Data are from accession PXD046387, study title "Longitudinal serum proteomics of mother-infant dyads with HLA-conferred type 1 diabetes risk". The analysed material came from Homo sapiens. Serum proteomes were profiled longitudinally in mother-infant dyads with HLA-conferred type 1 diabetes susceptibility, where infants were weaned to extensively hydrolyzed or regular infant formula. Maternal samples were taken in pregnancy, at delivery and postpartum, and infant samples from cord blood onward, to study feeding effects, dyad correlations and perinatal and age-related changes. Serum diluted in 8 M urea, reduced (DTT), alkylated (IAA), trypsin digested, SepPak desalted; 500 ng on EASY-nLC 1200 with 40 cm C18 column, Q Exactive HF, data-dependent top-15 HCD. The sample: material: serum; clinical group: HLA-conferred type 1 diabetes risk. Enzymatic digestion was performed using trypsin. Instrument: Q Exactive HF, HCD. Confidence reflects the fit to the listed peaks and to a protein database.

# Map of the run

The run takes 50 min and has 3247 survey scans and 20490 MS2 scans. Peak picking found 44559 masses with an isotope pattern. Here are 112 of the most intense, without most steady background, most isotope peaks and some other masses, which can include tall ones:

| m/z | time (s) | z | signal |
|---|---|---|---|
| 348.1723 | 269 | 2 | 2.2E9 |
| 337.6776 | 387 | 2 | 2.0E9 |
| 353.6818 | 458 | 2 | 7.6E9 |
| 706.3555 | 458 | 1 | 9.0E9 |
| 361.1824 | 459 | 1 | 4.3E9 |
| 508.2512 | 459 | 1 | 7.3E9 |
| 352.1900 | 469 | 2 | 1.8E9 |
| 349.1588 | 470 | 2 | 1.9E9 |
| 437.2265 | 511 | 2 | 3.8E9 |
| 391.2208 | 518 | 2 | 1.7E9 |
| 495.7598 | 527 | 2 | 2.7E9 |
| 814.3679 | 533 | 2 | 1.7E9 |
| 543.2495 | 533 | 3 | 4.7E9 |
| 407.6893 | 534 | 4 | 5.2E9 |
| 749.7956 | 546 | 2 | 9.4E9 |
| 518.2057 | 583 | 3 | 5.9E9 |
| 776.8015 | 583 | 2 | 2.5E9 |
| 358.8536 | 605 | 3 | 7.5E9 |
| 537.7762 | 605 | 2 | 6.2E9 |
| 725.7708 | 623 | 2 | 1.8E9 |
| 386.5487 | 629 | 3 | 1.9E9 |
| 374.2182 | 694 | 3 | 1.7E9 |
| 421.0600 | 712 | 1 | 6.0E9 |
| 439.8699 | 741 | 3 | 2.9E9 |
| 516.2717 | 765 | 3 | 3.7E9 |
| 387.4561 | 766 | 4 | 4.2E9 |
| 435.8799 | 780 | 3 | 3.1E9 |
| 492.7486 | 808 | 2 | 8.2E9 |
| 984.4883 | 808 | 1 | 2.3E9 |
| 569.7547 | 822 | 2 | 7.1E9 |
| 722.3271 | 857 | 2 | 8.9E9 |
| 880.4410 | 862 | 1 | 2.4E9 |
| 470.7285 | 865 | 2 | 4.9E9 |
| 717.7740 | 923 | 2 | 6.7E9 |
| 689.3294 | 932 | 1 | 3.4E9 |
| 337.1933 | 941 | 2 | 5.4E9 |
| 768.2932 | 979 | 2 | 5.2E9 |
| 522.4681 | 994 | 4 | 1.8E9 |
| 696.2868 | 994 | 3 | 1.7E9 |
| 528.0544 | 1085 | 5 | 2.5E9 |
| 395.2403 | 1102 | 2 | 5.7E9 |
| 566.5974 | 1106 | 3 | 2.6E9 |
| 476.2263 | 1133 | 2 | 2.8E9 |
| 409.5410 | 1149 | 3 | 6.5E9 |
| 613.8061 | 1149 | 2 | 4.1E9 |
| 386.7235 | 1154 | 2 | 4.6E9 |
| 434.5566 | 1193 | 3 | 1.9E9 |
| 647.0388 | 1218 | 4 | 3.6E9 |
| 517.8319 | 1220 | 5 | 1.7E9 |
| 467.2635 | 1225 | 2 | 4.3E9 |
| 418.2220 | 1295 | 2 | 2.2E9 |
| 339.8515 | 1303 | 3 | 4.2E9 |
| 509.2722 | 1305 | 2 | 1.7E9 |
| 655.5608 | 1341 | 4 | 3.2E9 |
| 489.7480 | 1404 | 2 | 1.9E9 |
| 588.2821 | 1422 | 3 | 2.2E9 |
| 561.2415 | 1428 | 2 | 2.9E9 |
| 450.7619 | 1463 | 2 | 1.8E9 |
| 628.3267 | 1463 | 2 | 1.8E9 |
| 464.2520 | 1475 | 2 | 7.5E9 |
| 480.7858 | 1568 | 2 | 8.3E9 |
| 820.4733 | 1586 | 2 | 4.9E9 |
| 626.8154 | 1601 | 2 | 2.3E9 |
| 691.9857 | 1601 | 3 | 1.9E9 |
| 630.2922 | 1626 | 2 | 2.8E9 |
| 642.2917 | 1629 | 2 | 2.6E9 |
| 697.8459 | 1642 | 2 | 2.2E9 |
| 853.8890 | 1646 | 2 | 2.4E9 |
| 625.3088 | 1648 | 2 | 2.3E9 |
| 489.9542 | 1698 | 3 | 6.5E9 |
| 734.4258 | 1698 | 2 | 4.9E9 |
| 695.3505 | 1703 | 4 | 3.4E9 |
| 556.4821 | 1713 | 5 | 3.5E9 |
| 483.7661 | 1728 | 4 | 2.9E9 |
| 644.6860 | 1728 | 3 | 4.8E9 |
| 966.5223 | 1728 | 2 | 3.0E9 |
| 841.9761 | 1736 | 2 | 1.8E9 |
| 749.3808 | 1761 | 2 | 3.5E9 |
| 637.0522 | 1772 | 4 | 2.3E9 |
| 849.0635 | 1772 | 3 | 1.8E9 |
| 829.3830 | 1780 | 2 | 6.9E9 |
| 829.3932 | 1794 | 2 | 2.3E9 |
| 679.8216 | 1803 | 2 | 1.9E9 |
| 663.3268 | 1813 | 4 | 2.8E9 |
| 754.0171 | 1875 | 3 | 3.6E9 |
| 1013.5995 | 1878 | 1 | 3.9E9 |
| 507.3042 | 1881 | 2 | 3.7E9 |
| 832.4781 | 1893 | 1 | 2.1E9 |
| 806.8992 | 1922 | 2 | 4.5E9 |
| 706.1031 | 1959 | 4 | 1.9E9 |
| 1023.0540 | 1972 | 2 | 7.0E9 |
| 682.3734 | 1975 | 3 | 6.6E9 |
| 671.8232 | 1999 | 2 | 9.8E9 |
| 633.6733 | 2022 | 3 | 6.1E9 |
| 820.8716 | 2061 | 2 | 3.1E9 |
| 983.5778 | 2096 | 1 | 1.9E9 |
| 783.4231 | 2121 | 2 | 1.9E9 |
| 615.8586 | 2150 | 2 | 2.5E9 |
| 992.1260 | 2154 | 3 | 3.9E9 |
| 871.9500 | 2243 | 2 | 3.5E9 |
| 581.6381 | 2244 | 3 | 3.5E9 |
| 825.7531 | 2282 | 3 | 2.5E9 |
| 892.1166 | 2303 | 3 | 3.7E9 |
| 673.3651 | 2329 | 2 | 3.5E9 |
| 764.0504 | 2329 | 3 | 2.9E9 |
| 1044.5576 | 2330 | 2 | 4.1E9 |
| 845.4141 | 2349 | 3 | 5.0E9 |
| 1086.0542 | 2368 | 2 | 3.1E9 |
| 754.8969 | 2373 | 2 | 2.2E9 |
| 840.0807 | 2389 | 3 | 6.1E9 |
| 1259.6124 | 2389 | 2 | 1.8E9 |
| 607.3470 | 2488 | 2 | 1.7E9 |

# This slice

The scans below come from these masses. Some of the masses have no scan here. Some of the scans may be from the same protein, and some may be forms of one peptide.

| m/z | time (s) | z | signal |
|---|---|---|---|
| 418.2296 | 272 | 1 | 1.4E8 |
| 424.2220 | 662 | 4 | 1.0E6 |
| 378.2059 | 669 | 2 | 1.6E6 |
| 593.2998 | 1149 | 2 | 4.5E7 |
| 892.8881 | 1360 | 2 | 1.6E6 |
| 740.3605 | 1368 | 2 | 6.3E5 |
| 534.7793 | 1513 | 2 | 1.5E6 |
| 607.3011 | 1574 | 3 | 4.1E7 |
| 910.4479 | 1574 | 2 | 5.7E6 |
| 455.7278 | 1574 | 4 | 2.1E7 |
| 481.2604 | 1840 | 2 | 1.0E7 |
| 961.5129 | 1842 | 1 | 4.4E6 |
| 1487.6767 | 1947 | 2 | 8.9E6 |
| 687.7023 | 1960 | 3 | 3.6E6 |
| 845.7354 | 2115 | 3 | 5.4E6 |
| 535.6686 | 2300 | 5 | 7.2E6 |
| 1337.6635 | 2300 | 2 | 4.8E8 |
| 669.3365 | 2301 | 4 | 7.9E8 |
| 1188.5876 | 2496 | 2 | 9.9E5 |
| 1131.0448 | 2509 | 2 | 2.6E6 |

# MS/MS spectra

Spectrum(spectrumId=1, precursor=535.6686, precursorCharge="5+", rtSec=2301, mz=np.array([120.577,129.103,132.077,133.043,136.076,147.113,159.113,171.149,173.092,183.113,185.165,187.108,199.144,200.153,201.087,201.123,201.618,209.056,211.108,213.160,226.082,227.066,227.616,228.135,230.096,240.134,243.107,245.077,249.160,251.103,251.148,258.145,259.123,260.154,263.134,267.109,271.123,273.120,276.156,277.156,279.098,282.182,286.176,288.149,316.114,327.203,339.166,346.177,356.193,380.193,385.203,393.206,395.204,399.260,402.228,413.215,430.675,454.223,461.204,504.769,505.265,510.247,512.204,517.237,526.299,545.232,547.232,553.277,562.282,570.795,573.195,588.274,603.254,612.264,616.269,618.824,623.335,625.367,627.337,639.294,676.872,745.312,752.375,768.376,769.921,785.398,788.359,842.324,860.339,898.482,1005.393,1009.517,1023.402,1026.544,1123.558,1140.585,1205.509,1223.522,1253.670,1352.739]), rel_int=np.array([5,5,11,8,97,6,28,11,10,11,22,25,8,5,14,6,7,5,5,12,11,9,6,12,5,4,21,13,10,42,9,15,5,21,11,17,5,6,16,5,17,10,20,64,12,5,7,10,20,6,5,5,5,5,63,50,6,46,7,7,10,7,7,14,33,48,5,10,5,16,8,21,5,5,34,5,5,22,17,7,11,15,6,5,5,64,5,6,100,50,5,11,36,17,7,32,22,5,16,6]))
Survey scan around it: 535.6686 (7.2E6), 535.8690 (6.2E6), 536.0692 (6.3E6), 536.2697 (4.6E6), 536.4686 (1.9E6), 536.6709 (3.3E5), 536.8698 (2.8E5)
Peak assignments:
860.339 b7+
136.076 immonium Y
785.398 y6+
288.149 b2+
898.482 y7+
413.215 y3+
545.232 b4+
251.103 internal-DY-CO
1023.402 b8+
616.269 b5+
526.299 y4+
1140.585 y9+
159.113 internal-SV-CO
187.108 internal-SV
625.367 y5+
1205.509 b10-H2O+
185.165 internal-VL-CO
243.107 internal-NQ
588.274 a5+
260.154 a2+
356.193 internal-LNQ
286.176 internal-SVV
267.109 internal-HE
279.098 internal-DY
1026.544 y8+
627.337 y10++
276.156 y2+
570.795 y9++
1253.670 y10+
258.145 y2-H2O+
745.312 b6+
517.237 a4+
201.087 internal-AE
245.077 internal-ED
316.114 internal-AED
213.160 internal-VL
228.135 internal-LN
676.872 y11++
1009.517 y8-NH3+
183.113 internal-LS-H2O
171.149 internal-VV-CO
173.092 internal-AE-CO
505.265 y8-NH3++
249.160 internal-YL-CO
227.066 internal-ED-H2O
251.148 internal-LH
199.144 internal-VV
133.043 immonium C(cam)
573.195 internal-PC(+57.02)AED
504.769 y8-H2O++
510.247 internal-C(+57.02)VLH
1123.558 y9-NH3+
512.204 b8++
1352.739 y11+
842.324 b7-H2O+
201.123 internal-LS
380.193 internal-LHE
430.675 b7++
273.120 b4++
147.113 y1+
562.282 y9-NH3++
385.203 b3+
271.123 b2-NH3+
603.254 b10-H2O++
327.203 internal-VLN
769.921 y13++
618.824 y10-NH3++
395.204 y3-H2O+
393.206 y6++
612.264 b10++
1005.393 b8-H2O+
1223.522 b10+
768.376 y6-NH3+
129.103 y1-H2O+
277.156 internal-YL
399.260 internal-LSVV
Proposed peptide: RMPC(+57.02)AEDYLSVVLNQLC(+57.02)VLHEK (prob. 99%)
Protein: Albumin (ALB, P02768)

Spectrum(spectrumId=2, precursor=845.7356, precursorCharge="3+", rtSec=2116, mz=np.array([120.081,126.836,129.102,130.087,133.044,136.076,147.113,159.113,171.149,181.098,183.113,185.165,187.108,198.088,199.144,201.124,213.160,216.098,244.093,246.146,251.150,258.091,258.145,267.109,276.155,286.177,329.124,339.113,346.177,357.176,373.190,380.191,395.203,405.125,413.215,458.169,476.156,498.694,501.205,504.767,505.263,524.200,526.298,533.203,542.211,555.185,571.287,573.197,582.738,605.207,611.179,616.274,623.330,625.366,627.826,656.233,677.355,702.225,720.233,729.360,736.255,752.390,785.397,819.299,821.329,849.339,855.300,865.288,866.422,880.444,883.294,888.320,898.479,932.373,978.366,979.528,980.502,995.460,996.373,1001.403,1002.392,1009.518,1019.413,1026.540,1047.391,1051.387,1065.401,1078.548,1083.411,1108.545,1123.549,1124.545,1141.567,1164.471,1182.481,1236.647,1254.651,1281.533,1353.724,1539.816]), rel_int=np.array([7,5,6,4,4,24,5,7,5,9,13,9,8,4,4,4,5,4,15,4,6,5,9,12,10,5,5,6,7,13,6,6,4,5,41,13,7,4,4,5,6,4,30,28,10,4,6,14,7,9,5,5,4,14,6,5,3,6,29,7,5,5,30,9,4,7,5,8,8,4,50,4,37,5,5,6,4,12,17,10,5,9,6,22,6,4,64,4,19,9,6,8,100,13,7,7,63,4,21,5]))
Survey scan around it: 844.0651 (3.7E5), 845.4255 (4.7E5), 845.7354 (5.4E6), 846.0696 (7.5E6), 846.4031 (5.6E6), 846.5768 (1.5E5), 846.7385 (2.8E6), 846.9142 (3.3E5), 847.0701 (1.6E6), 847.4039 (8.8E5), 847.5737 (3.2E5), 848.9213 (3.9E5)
Compared with scan 1, the neutral mass is about 139.12 Da lighter. The peaks in common include that scan's y1+, y2+, y3+, y4+, y5+, y6+, y7+ and y8+.
Peak assignments:
1141.567 y9+
1065.401 b9-H2O+
1254.651 y10+
883.294 b7+
413.215 y3+
898.479 y7+
785.397 y6+
526.298 y4+
720.233 b6+
136.076 immonium Y
1026.540 y8+
1353.724 y11+
1083.411 b9+
996.373 b8+
244.093 internal-N(+0.98)Q
573.197 internal-PC(+57.02)AED
625.366 y5+
458.169 internal-PC(+57.02)AE
183.113 internal-LS-H2O
357.176 internal-LN(+0.98)Q
1164.471 b10-H2O+
267.109 internal-HE
276.155 y2+
1009.518 y8-NH3+
258.145 y2-H2O+
819.299 b7-CH4SO+
181.098 b2-CH4SO+
605.207 b5+
185.165 internal-VL-CO
187.108 internal-SV
1124.545 y9-NH3+
865.288 b7-H2O+
1236.647 y10-H2O+
159.113 internal-SV-CO
1182.481 b10+
129.102 y1-H2O+
627.826 y10++
505.263 y8-NH3++
1123.549 y9-H2O+
571.287 y9++
251.150 internal-LH
380.191 internal-LHE
1019.413 b9-CH4SO+
373.190 internal-LC(+57.02)V
702.225 b6-H2O+
736.255 internal-PC(+57.02)AEDY
656.233 b6-CH4SO+
855.300 a7+
286.177 internal-SVV
405.125 b3+
1539.816 y13+
504.767 y8-H2O++
258.091 internal-PC(+57.02)
171.149 internal-VV-CO
213.160 internal-VL
147.113 y1+
978.366 b8-H2O+
130.087 y1-NH3+
133.044 immonium C(cam)
199.144 internal-VV
395.203 y3-H2O+
216.098 internal-N(+0.98)Q-CO
201.124 internal-LS
Proposed peptide: M(+15.99)PC(+57.02)AEDYLSVVLN(+0.98)QLC(+57.02)VLHEK (prob. 95%)
Protein: Albumin (ALB, P02768)

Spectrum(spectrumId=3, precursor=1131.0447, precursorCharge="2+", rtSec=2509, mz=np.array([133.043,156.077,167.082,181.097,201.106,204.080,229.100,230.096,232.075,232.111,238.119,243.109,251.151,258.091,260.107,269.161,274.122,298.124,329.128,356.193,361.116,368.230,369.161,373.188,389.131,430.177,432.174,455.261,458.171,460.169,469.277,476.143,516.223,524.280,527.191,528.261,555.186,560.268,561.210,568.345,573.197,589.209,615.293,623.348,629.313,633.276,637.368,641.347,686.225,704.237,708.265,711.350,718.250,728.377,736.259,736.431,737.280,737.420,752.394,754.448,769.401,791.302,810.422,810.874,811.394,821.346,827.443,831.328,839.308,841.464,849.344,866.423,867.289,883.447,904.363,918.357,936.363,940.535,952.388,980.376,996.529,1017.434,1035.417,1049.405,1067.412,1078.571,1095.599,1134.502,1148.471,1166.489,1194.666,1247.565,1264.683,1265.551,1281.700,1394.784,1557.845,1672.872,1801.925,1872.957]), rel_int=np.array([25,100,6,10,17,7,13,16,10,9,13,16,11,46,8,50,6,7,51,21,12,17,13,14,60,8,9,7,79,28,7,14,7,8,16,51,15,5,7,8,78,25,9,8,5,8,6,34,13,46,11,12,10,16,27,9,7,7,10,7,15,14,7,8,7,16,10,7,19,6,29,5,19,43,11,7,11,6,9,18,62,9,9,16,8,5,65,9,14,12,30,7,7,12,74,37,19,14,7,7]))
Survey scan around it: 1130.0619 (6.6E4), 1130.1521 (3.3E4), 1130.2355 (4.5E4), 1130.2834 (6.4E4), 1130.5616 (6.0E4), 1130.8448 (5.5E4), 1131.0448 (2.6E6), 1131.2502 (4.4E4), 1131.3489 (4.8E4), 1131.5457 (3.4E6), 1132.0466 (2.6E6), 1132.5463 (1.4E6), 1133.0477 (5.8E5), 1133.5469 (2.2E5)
Peak assignments:
156.077 y1+
458.171 internal-PC(+57.02)AE
573.197 internal-PC(+57.02)AED
1281.700 y11+
1095.599 y9+
996.529 y8+
389.131 b3+
329.128 internal-PC(+57.02)A
528.261 y4+
269.161 y2+
258.091 internal-PC(+57.02)
704.237 b6+
883.447 y7+
1394.784 y12+
641.347 y5+
1194.666 y10+
460.169 b4+
736.259 internal-PC(+57.02)AEDY
589.209 b5+
133.043 immonium C(cam)
356.193 internal-LNQ
1557.845 y13+
368.230 y3+
201.106 a2+
243.109 internal-NQ
1049.405 b9-H2O+
230.096 internal-PC(+57.02)-CO
769.401 y6+
1148.471 b10-H2O+
1672.872 y14+
476.143 internal-C(+57.02)AED
373.188 internal-LC(+57.02)V
686.225 b6-H2O+
229.100 b2+
361.116 internal-C(+57.02)AE
1166.489 b10+
1265.551 b11+
251.151 y2-H2O+
232.075 internal-C(+57.02)A
432.174 a4+
232.111 internal-C(+57.02)V-CO
1067.412 b9+
260.107 internal-C(+57.02)V
469.277 internal-LNQL
516.223 internal-NQLC(+57.02)
1801.925 y15+
455.261 internal-VLNQ
1264.683 y11-NH3+
204.080 internal-C(+57.02)A-CO
1872.957 y16+
274.122 internal-LC(+57.02)
866.423 y7-NH3+
1078.571 y9-NH3+
Proposed peptide: MPC(+57.02)AEDYLSVVLNQLC(+57.02)VLH (prob. 99%)
Protein: Albumin (ALB, P02768)

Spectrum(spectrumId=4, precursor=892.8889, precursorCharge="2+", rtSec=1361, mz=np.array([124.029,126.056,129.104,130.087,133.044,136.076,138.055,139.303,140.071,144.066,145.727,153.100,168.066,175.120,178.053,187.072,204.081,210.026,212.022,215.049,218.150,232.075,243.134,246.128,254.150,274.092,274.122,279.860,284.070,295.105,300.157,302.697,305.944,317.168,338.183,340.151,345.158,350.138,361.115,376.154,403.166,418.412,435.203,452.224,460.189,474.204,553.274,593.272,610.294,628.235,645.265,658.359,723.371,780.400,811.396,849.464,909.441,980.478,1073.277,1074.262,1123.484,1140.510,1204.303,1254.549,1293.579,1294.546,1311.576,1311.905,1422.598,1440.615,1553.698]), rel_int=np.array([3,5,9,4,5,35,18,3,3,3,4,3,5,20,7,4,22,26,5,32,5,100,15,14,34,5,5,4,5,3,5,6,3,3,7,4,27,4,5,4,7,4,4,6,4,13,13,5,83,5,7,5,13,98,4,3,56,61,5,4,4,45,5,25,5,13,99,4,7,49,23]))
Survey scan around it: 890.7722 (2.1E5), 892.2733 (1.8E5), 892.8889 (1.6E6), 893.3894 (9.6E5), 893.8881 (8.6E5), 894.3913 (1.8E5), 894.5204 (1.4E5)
Peak assignments:
232.075 b2+
1311.576 y12+
780.400 y7+
610.294 y5+
980.478 y9+
909.441 y8+
1440.615 y13+
1140.510 y10+
136.076 immonium Y
345.158 b3+
1254.549 y11+
1553.698 y14+
204.081 a2+
175.120 y1+
243.134 internal-LE
246.128 internal-C(+57.02)L-CO
553.274 y4+
723.371 y6+
1294.546 y12-NH3+
474.204 b4+
338.183 y2+
1422.598 y13-H2O+
403.166 internal-C(+57.02)LE
645.265 b6+
452.224 y3+
133.044 immonium C(cam)
628.235 b6-NH3+
361.115 internal-C(+57.02)AE
593.272 y5-NH3+
300.157 internal-LEG
274.122 internal-C(+57.02)L
1123.484 y10-NH3+
187.072 internal-EG
435.203 y3-NH3+
460.189 internal-C(+57.02)LEG
317.168 a3+
Proposed peptide: AC(+57.02)LEGNC(+57.02)AEGLGTNYR (prob. 99%)
Protein: Prothrombin (F2, P00734)

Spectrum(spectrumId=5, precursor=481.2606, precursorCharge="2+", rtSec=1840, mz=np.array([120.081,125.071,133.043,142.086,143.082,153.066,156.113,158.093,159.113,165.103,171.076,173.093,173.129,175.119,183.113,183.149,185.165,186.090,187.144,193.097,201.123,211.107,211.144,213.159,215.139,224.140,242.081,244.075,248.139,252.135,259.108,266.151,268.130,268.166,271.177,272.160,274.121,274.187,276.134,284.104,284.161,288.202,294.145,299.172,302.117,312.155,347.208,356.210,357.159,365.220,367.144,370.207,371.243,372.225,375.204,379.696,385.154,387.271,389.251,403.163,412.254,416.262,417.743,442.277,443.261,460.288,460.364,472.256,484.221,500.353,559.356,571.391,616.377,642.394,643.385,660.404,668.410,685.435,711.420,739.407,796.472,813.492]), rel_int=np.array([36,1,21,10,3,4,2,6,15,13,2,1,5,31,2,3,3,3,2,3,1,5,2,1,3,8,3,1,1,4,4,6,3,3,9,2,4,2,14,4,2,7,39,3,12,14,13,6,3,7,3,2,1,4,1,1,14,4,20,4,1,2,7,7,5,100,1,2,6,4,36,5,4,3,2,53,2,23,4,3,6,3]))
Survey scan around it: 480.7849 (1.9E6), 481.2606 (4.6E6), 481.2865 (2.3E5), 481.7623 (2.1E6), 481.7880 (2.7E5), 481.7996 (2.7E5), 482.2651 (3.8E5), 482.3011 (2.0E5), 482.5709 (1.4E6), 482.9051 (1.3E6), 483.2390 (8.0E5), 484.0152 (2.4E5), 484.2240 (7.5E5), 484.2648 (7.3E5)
Peak assignments:
460.288 y4+
660.404 y6+
559.356 y5+
175.119 y1+
389.251 y3+
385.154 b4-H2O+
302.117 b3+
271.177 y2-NH3+
288.202 y2+
442.277 y4-H2O+
796.472 y8-H2O+
484.221 b5-H2O+
158.093 y1-NH3+
443.261 y4-NH3+
173.129 internal-TV-CO
284.104 b3-H2O+
372.225 y3-NH3+
403.163 b4+
274.121 a3+
215.139 internal-TL
642.394 y6-H2O+
272.160 internal-TVA
472.256 precursor-H2O++
187.144 internal-TL-CO
183.113 internal-TV-H2O
201.123 internal-TV
371.243 y3-H2O+
173.093 internal-AT
Proposed peptide: M(+15.99)PGTVATLR (prob. 99%)
Protein: Transmembrane protein 198 (TMEM198, Q66K66)
Another precursor seems to contribute: FQNALLVR [z=2] - y2+ 274.187, b2+ 276.134, y3+ 387.271, y4+ 500.353, y5+ 571.391, y6+ 685.435, y7+ 813.492

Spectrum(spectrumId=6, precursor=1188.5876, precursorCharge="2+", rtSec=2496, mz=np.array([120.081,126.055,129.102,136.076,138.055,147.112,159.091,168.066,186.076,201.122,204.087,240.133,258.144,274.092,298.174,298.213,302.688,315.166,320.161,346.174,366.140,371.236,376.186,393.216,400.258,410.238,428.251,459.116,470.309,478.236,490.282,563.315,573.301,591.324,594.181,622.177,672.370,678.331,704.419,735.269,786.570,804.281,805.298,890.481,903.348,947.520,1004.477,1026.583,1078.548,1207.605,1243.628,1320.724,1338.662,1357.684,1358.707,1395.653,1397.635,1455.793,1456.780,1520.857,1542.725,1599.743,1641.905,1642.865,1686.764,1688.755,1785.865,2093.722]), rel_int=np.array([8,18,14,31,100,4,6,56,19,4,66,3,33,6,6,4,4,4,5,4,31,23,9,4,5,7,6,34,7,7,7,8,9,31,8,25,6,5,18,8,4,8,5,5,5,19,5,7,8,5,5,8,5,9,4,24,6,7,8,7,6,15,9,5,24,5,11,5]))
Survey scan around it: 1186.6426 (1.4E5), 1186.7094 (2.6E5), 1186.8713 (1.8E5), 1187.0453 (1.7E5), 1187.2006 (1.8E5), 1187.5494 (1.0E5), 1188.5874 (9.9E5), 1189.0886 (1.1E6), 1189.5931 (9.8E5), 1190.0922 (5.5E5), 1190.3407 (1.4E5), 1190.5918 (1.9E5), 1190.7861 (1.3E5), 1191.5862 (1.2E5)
Peak assignments:
258.144 b3+
136.076 immonium Y
591.324 b6+
1686.764 y15+
1395.653 y12+
947.520 y8+
704.419 y6+
1599.743 y14+
129.102 y1-H2O+
1785.865 b17+
573.301 b6-H2O+
120.081 immonium F
1078.548 y9+
563.315 a6+
410.238 b5-H2O+
490.282 y4+
428.251 b5+
1542.725 y13+
159.091 immonium W
672.370 b7-H2O+
1207.605 y10+
1338.662 y11+
320.161 internal-GYV
890.481 y7+
400.258 a5+
147.112 y1+
240.133 b3-H2O+
Proposed peptide: SGLLGYVSGFGMEMGWLTTELK (prob. 99%)
Protein: Complement C1r subcomponent-like protein (C1RL, Q9NZP8)

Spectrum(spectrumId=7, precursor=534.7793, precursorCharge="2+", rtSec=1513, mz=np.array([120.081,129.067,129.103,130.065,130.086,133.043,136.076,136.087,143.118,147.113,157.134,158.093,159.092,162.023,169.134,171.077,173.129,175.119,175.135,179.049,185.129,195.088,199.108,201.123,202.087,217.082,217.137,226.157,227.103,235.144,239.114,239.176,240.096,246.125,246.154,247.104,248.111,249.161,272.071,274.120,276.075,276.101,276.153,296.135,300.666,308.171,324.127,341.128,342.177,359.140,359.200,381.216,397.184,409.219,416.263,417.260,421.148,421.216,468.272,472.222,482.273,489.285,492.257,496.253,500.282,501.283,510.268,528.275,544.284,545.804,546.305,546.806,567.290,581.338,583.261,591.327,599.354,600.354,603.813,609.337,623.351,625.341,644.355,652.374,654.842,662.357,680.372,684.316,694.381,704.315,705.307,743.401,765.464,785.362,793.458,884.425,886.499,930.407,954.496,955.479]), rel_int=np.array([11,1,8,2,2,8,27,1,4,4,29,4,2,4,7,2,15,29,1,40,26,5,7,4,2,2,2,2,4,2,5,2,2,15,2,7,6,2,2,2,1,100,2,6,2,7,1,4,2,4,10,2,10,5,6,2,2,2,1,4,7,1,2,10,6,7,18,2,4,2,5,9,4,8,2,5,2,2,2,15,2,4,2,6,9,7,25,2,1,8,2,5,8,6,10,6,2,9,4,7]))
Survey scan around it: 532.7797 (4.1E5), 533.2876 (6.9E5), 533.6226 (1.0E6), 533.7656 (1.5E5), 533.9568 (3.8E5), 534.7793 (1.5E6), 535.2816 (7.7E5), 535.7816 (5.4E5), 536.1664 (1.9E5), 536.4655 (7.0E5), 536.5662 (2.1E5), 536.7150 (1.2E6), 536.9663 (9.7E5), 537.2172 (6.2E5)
Peak assignments:
276.101 y2+
179.049 y1+
157.134 a2+
185.129 b2+
680.372 b7+
397.184 internal-TTHG
793.458 b8+
133.043 immonium C(cam)
765.464 a8+
662.357 b7-H2O+
308.171 internal-HGL
296.135 internal-THG
652.374 a7+
884.425 y8+
785.362 y7+
409.219 internal-THGL
684.316 y6+
583.261 y5+
623.351 b6+
Proposed peptide: LAVTTHGLPC(+57.02) (prob. 99%)
Protein: Prothrombin (F2, P00734)

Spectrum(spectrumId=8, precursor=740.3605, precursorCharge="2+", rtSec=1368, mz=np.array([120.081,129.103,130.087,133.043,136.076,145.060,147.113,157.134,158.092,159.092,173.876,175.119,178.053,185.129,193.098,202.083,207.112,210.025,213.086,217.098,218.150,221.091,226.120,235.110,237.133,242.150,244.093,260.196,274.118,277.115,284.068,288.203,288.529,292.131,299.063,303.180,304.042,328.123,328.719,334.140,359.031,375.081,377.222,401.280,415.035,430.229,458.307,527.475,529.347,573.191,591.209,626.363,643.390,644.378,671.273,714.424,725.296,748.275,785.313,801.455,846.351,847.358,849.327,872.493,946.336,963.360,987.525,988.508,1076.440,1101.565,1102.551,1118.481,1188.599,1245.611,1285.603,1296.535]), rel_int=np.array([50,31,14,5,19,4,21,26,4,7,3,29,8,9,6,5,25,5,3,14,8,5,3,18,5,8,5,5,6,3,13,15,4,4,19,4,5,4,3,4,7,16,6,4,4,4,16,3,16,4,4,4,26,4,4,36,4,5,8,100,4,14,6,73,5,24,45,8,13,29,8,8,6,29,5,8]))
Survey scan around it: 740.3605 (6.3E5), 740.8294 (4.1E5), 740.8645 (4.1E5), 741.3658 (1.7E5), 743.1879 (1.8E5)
Peak assignments:
801.455 y8+
872.493 y9+
120.081 immonium F
987.525 y10+
714.424 y7+
175.119 y1+
1101.565 y11+
1245.611 y13+
643.390 y6+
207.112 a2+
235.110 b2+
458.307 y4+
529.347 y5+
288.203 y2+
217.098 b2-H2O+
242.150 internal-AGI
1188.599 y12+
274.118 b3-H2O+
202.083 internal-SN
158.092 y1-NH3+
145.060 internal-SG
401.280 y3+
626.363 y6-NH3+
292.131 b3+
591.209 b6-NH3+
Proposed peptide: FSGSNDASANAGILR (prob. 99%)
Protein: Immunoglobulin lambda variable 5-52 (IGLV5-52, A0A0A0MRZ9)

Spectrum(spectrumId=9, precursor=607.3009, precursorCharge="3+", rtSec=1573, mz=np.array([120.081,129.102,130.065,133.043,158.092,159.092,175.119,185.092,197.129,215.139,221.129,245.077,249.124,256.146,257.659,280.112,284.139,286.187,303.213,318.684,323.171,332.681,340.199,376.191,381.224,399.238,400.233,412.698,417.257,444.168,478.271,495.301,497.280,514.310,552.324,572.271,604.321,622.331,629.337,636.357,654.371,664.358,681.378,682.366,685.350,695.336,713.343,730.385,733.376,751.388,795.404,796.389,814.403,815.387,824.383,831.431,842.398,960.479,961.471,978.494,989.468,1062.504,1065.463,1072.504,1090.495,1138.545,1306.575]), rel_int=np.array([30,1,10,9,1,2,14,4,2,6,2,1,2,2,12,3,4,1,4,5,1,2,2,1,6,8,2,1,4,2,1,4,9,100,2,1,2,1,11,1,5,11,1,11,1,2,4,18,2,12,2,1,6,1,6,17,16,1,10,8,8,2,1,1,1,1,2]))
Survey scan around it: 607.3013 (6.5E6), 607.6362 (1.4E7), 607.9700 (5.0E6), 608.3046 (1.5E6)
Peak assignments:
514.310 y4+
120.081 immonium F
730.385 y6+
831.431 y7+
842.398 b6+
175.119 y1+
257.659 y4++
664.358 b5-H2O+
629.337 y5+
682.366 b5+
961.471 y8-NH3+
133.043 immonium C(cam)
497.280 y4-NH3+
399.238 b3+
978.494 y8+
989.468 b7+
381.224 b3-H2O+
814.403 y7-NH3+
215.139 a2+
824.383 b6-H2O+
654.371 a5+
417.257 y3+
303.213 y2+
284.139 internal-PW
444.168 internal-PWC(+57.02)
1306.575 b10+
400.233 y3-NH3+
256.146 internal-PW-CO
340.199 internal-PNK
249.124 internal-FT
159.092 immonium W
221.129 internal-FT-CO
332.681 b5-H2O++
478.271 b4-H2O+
158.092 y1-NH3+
960.479 y8-H2O+
1072.504 b8-H2O+
286.187 y2-NH3+
1138.545 y9+
412.698 b6-H2O++
Proposed peptide: ELRPWC(+57.02)FTTDPNKR (prob. 99%)
Protein: Plasminogen (PLG, P00747)

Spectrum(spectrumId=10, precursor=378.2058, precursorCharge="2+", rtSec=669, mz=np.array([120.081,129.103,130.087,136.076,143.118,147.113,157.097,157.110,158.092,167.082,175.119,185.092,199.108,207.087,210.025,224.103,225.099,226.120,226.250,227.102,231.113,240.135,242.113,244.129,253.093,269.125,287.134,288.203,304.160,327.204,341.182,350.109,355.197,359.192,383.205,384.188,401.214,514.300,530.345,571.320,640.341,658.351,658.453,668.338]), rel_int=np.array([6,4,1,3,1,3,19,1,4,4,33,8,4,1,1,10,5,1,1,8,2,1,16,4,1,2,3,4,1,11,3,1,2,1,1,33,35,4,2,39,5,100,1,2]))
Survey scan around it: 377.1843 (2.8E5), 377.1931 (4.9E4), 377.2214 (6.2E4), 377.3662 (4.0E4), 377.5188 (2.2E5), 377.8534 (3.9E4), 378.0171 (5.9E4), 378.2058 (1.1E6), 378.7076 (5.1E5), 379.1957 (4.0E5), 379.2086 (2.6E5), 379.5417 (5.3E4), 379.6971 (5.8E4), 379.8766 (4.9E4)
Peak assignments:
658.351 y6+
571.320 y5+
401.214 y3+
384.188 y3-NH3+
175.119 y1+
157.097 a2+
242.113 b3+
327.204 a4+
224.103 b3-H2O+
227.102 internal-PE
185.092 b2+
640.341 y6-H2O+
167.082 b2-H2O+
158.092 y1-NH3+
199.108 internal-PE-CO
514.300 y4+
287.134 y2-NH3+
355.197 b4+
383.205 y3-H2O+
304.160 y2+
157.110 y1-H2O+
Proposed peptide: PSGIPER (prob. 99%)
Protein: Immunoglobulin lambda variable 3-21 (IGLV3-21, P80748) (or a close relative)

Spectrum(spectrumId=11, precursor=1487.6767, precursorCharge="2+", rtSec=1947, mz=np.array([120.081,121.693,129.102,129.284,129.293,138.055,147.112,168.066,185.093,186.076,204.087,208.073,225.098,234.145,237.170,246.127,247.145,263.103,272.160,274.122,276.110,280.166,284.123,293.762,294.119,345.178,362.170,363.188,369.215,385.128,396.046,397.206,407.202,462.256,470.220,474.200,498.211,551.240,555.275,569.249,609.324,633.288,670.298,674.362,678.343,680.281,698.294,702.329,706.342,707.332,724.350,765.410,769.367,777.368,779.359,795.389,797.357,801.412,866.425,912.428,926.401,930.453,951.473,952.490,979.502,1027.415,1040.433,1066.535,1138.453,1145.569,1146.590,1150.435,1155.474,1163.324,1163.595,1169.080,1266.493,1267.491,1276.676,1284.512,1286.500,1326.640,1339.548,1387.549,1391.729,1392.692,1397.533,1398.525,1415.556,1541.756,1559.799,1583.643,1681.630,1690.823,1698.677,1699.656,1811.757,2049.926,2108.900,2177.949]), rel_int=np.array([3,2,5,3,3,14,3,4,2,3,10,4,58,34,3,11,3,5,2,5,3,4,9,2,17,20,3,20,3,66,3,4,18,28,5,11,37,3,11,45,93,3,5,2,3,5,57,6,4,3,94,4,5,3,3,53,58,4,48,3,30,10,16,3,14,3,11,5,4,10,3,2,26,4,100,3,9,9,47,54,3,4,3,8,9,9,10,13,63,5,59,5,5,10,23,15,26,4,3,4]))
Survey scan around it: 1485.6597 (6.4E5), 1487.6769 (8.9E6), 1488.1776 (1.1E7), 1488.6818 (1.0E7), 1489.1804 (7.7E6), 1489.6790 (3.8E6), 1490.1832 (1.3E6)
Peak assignments:
1163.595 y11+
724.350 y6+
609.324 y5+
385.128 b3+
1415.556 b12+
1559.799 y15+
797.357 b7+
225.098 b2+
698.294 b6+
1284.512 b11+
795.389 y7+
866.425 y8+
1276.676 y12+
569.249 b5+
498.211 b4+
234.145 y2+
926.401 b8+
462.256 y4+
1811.757 b16+
1155.474 b10+
1698.677 b15+
345.178 y3-H2O+
363.188 y3+
979.502 y9+
1398.525 b12-NH3+
555.275 internal-PSLAAD
1040.433 b9+
474.200 internal-C(+57.02)IAE
246.127 internal-C(+57.02)I-CO
1690.823 y16+
1145.569 y11-H2O+
1397.533 b12-H2O+
1267.491 b11-NH3+
284.123 internal-PAD
1266.493 b11-H2O+
1066.535 y10+
1583.643 b14+
263.103 internal-DF
470.220 a4+
670.298 a6+
1681.630 b15-NH3+
129.102 y1-H2O+
680.281 b6-H2O+
769.367 a7+
274.122 internal-C(+57.02)I
1541.756 y15-H2O+
1138.453 b10-NH3+
397.206 internal-PADL
706.342 y6-H2O+
147.112 y1+
779.359 b7-H2O+
369.215 internal-PSLA
120.081 immonium F
777.368 y7-H2O+
362.170 internal-DFV
707.332 y6-NH3+
2108.900 b19+
551.240 b5-H2O+
247.145 internal-FV
185.093 internal-PS
272.160 internal-SLA
Proposed peptide: SHC(+57.02)IAEVENDEMPADLPSLAADFVESK (prob. 99%)
Protein: Albumin (ALB, P02768)

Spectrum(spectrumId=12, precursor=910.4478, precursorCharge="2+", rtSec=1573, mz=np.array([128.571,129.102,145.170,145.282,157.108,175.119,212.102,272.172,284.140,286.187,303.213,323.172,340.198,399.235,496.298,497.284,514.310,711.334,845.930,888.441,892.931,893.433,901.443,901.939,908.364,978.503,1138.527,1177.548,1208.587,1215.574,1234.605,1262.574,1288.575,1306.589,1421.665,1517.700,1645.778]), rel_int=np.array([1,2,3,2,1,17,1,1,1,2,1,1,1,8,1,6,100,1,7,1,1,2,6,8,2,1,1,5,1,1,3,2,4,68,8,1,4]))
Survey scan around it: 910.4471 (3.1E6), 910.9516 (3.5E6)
The same neutral mass as scan 9, at another charge and at about the same time. The peaks in common include scan 9's b3+, b10+, y1+, y2+, y4+, y8+ and y9+.
Peak assignments:
514.310 y4+
1306.589 b10+
175.119 y1+
901.939 precursor-NH3++
399.235 b3+
1421.665 y11+
845.930 y13++
497.284 y4-NH3+
901.443 precursor-H2O++
1288.575 b10-H2O+
1645.778 b13+
286.187 y2-NH3+
303.213 y2+
340.198 internal-PNK
711.334 y11++
978.503 y8+
1138.527 y9+
284.140 internal-PW
496.298 y4-H2O+
157.108 y1-H2O+
212.102 internal-PN
Proposed peptide: ELRPWC(+57.02)FTTDPNKR (prob. 99%)
Protein: Plasminogen (PLG, P00747)

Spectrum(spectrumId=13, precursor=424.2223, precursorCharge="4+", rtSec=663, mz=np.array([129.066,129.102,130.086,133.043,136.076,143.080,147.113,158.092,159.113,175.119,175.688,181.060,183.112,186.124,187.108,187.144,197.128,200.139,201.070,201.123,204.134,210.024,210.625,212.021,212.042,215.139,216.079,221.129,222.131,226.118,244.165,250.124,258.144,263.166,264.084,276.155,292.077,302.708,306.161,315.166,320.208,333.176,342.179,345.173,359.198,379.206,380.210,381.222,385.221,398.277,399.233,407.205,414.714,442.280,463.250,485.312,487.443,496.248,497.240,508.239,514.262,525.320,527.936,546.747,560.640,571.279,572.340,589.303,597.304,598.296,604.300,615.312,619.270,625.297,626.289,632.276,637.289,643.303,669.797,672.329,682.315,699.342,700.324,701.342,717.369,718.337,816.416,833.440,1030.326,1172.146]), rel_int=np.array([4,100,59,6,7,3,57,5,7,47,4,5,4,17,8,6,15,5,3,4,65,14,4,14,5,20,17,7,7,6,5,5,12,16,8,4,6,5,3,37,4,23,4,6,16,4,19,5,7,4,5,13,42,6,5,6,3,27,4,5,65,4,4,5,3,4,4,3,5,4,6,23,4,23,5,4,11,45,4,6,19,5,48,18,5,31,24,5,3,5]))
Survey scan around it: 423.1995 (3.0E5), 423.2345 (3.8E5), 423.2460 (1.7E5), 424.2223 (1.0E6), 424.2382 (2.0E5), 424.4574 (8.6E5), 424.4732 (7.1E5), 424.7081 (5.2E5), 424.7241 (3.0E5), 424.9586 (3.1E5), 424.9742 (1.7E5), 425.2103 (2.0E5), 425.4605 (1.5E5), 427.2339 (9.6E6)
Peak assignments: none made
Proposed peptide: unidentified

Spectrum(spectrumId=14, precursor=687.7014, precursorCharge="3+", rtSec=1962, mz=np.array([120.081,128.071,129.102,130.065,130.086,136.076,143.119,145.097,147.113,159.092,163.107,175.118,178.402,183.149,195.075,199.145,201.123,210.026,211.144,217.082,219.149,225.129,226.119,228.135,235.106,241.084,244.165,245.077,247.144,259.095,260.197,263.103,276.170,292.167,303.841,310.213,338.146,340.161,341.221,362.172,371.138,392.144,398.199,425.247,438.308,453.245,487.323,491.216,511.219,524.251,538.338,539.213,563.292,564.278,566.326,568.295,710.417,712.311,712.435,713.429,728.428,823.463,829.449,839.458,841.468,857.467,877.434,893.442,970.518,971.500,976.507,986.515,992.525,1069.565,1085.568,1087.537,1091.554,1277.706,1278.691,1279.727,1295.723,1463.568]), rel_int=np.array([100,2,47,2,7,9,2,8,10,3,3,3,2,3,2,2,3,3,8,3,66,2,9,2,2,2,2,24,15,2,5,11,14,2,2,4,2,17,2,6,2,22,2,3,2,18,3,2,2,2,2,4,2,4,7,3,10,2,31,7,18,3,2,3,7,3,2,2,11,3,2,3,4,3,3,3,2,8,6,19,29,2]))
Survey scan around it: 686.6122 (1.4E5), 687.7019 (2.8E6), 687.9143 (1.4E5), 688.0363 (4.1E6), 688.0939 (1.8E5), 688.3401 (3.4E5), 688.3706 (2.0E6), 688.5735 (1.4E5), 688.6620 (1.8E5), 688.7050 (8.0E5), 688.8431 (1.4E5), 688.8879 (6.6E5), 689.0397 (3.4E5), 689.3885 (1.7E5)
Peak assignments:
120.081 immonium F
219.149 a2+
129.102 y1-H2O+
1295.723 y11+
245.077 internal-DE
392.144 internal-FDE
728.428 y6+
247.144 b2+
276.170 internal-FK
263.103 internal-FD
147.113 y1+
1277.706 y11-H2O+
211.144 internal-PL
841.468 y14-H2O++
130.086 y1-NH3+
1278.691 y11-NH3+
362.172 b3+
260.197 y2+
539.213 internal-FDEF
310.213 internal-PLV
1085.568 y9+
183.149 internal-PL-CO
217.082 internal-DE-CO
839.458 y7-H2O+
487.323 y4+
568.295 internal-PLVEE
857.467 y7+
986.515 y8+
491.216 b4+
241.084 internal-EE-H2O
228.135 internal-NL
235.106 internal-FD-CO
259.095 internal-EE
438.308 internal-KPLV
244.165 y4++
976.507 b8+
341.221 internal-NLI
Proposed peptide: VFDEFKPLVEEP(+15.99)QNLIK (prob. 65%) / VFDEFKP(+15.99)LVEEPQNLIK (prob. 5%)
These differ only in where the modification sits.
Protein: Albumin (ALB, P02768), if the peptide is right

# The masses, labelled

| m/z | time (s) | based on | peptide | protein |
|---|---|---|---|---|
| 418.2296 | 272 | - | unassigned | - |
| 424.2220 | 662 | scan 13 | unassigned | - |
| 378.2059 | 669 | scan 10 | PSGIPER | IGLV3-21 (or a close relative) |
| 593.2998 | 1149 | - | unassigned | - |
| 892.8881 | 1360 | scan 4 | AC(+57.02)LEGNC(+57.02)AEGLGTNYR | F2 |
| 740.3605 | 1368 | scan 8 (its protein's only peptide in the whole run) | FSGSNDASANAGILR | IGLV5-52 (rests on one peptide) |
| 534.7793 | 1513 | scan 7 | LAVTTHGLPC(+57.02) | F2 |
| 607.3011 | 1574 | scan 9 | ELRPWC(+57.02)FTTDPNKR | PLG |
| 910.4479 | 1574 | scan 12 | ELRPWC(+57.02)FTTDPNKR | PLG |
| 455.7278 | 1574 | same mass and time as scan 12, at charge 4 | ELRPWC(+57.02)FTTDPNKR | PLG |
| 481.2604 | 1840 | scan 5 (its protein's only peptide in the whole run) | M(+15.99)PGTVATLR | TMEM198 (rests on one peptide) |
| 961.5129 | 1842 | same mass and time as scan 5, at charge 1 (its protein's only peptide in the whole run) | M(+15.99)PGTVATLR | TMEM198 (rests on one peptide) |
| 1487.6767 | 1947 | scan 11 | SHC(+57.02)IAEVENDEMPADLPSLAADFVESK | ALB |
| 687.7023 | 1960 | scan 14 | VFDEFKPLVEEP(+15.99)QNLIK (uncertain) | ALB, if the peptide is right |
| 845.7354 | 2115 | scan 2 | M(+15.99)PC(+57.02)AEDYLSVVLN(+0.98)QLC(+57.02)VLHEK | ALB |
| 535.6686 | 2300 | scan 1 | RMPC(+57.02)AEDYLSVVLNQLC(+57.02)VLHEK | ALB |
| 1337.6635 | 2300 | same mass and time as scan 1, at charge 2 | RMPC(+57.02)AEDYLSVVLNQLC(+57.02)VLHEK | ALB |
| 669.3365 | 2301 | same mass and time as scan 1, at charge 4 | RMPC(+57.02)AEDYLSVVLNQLC(+57.02)VLHEK | ALB |
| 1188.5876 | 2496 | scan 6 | SGLLGYVSGFGMEMGWLTTELK | C1RL |
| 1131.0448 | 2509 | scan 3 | MPC(+57.02)AEDYLSVVLNQLC(+57.02)VLH | ALB |

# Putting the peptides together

- Scans 1, 2, 3 and 11: 4 peptides of Albumin (ALB, P02768). These scans cover residues 311-337 and 469-490 of its 609 residues. Scan 14 may belong here too.
- Scans 4 and 7: 2 peptides of Prothrombin (F2, P00734). These scans cover residues 102-117 and 225-234 of its 622 residues.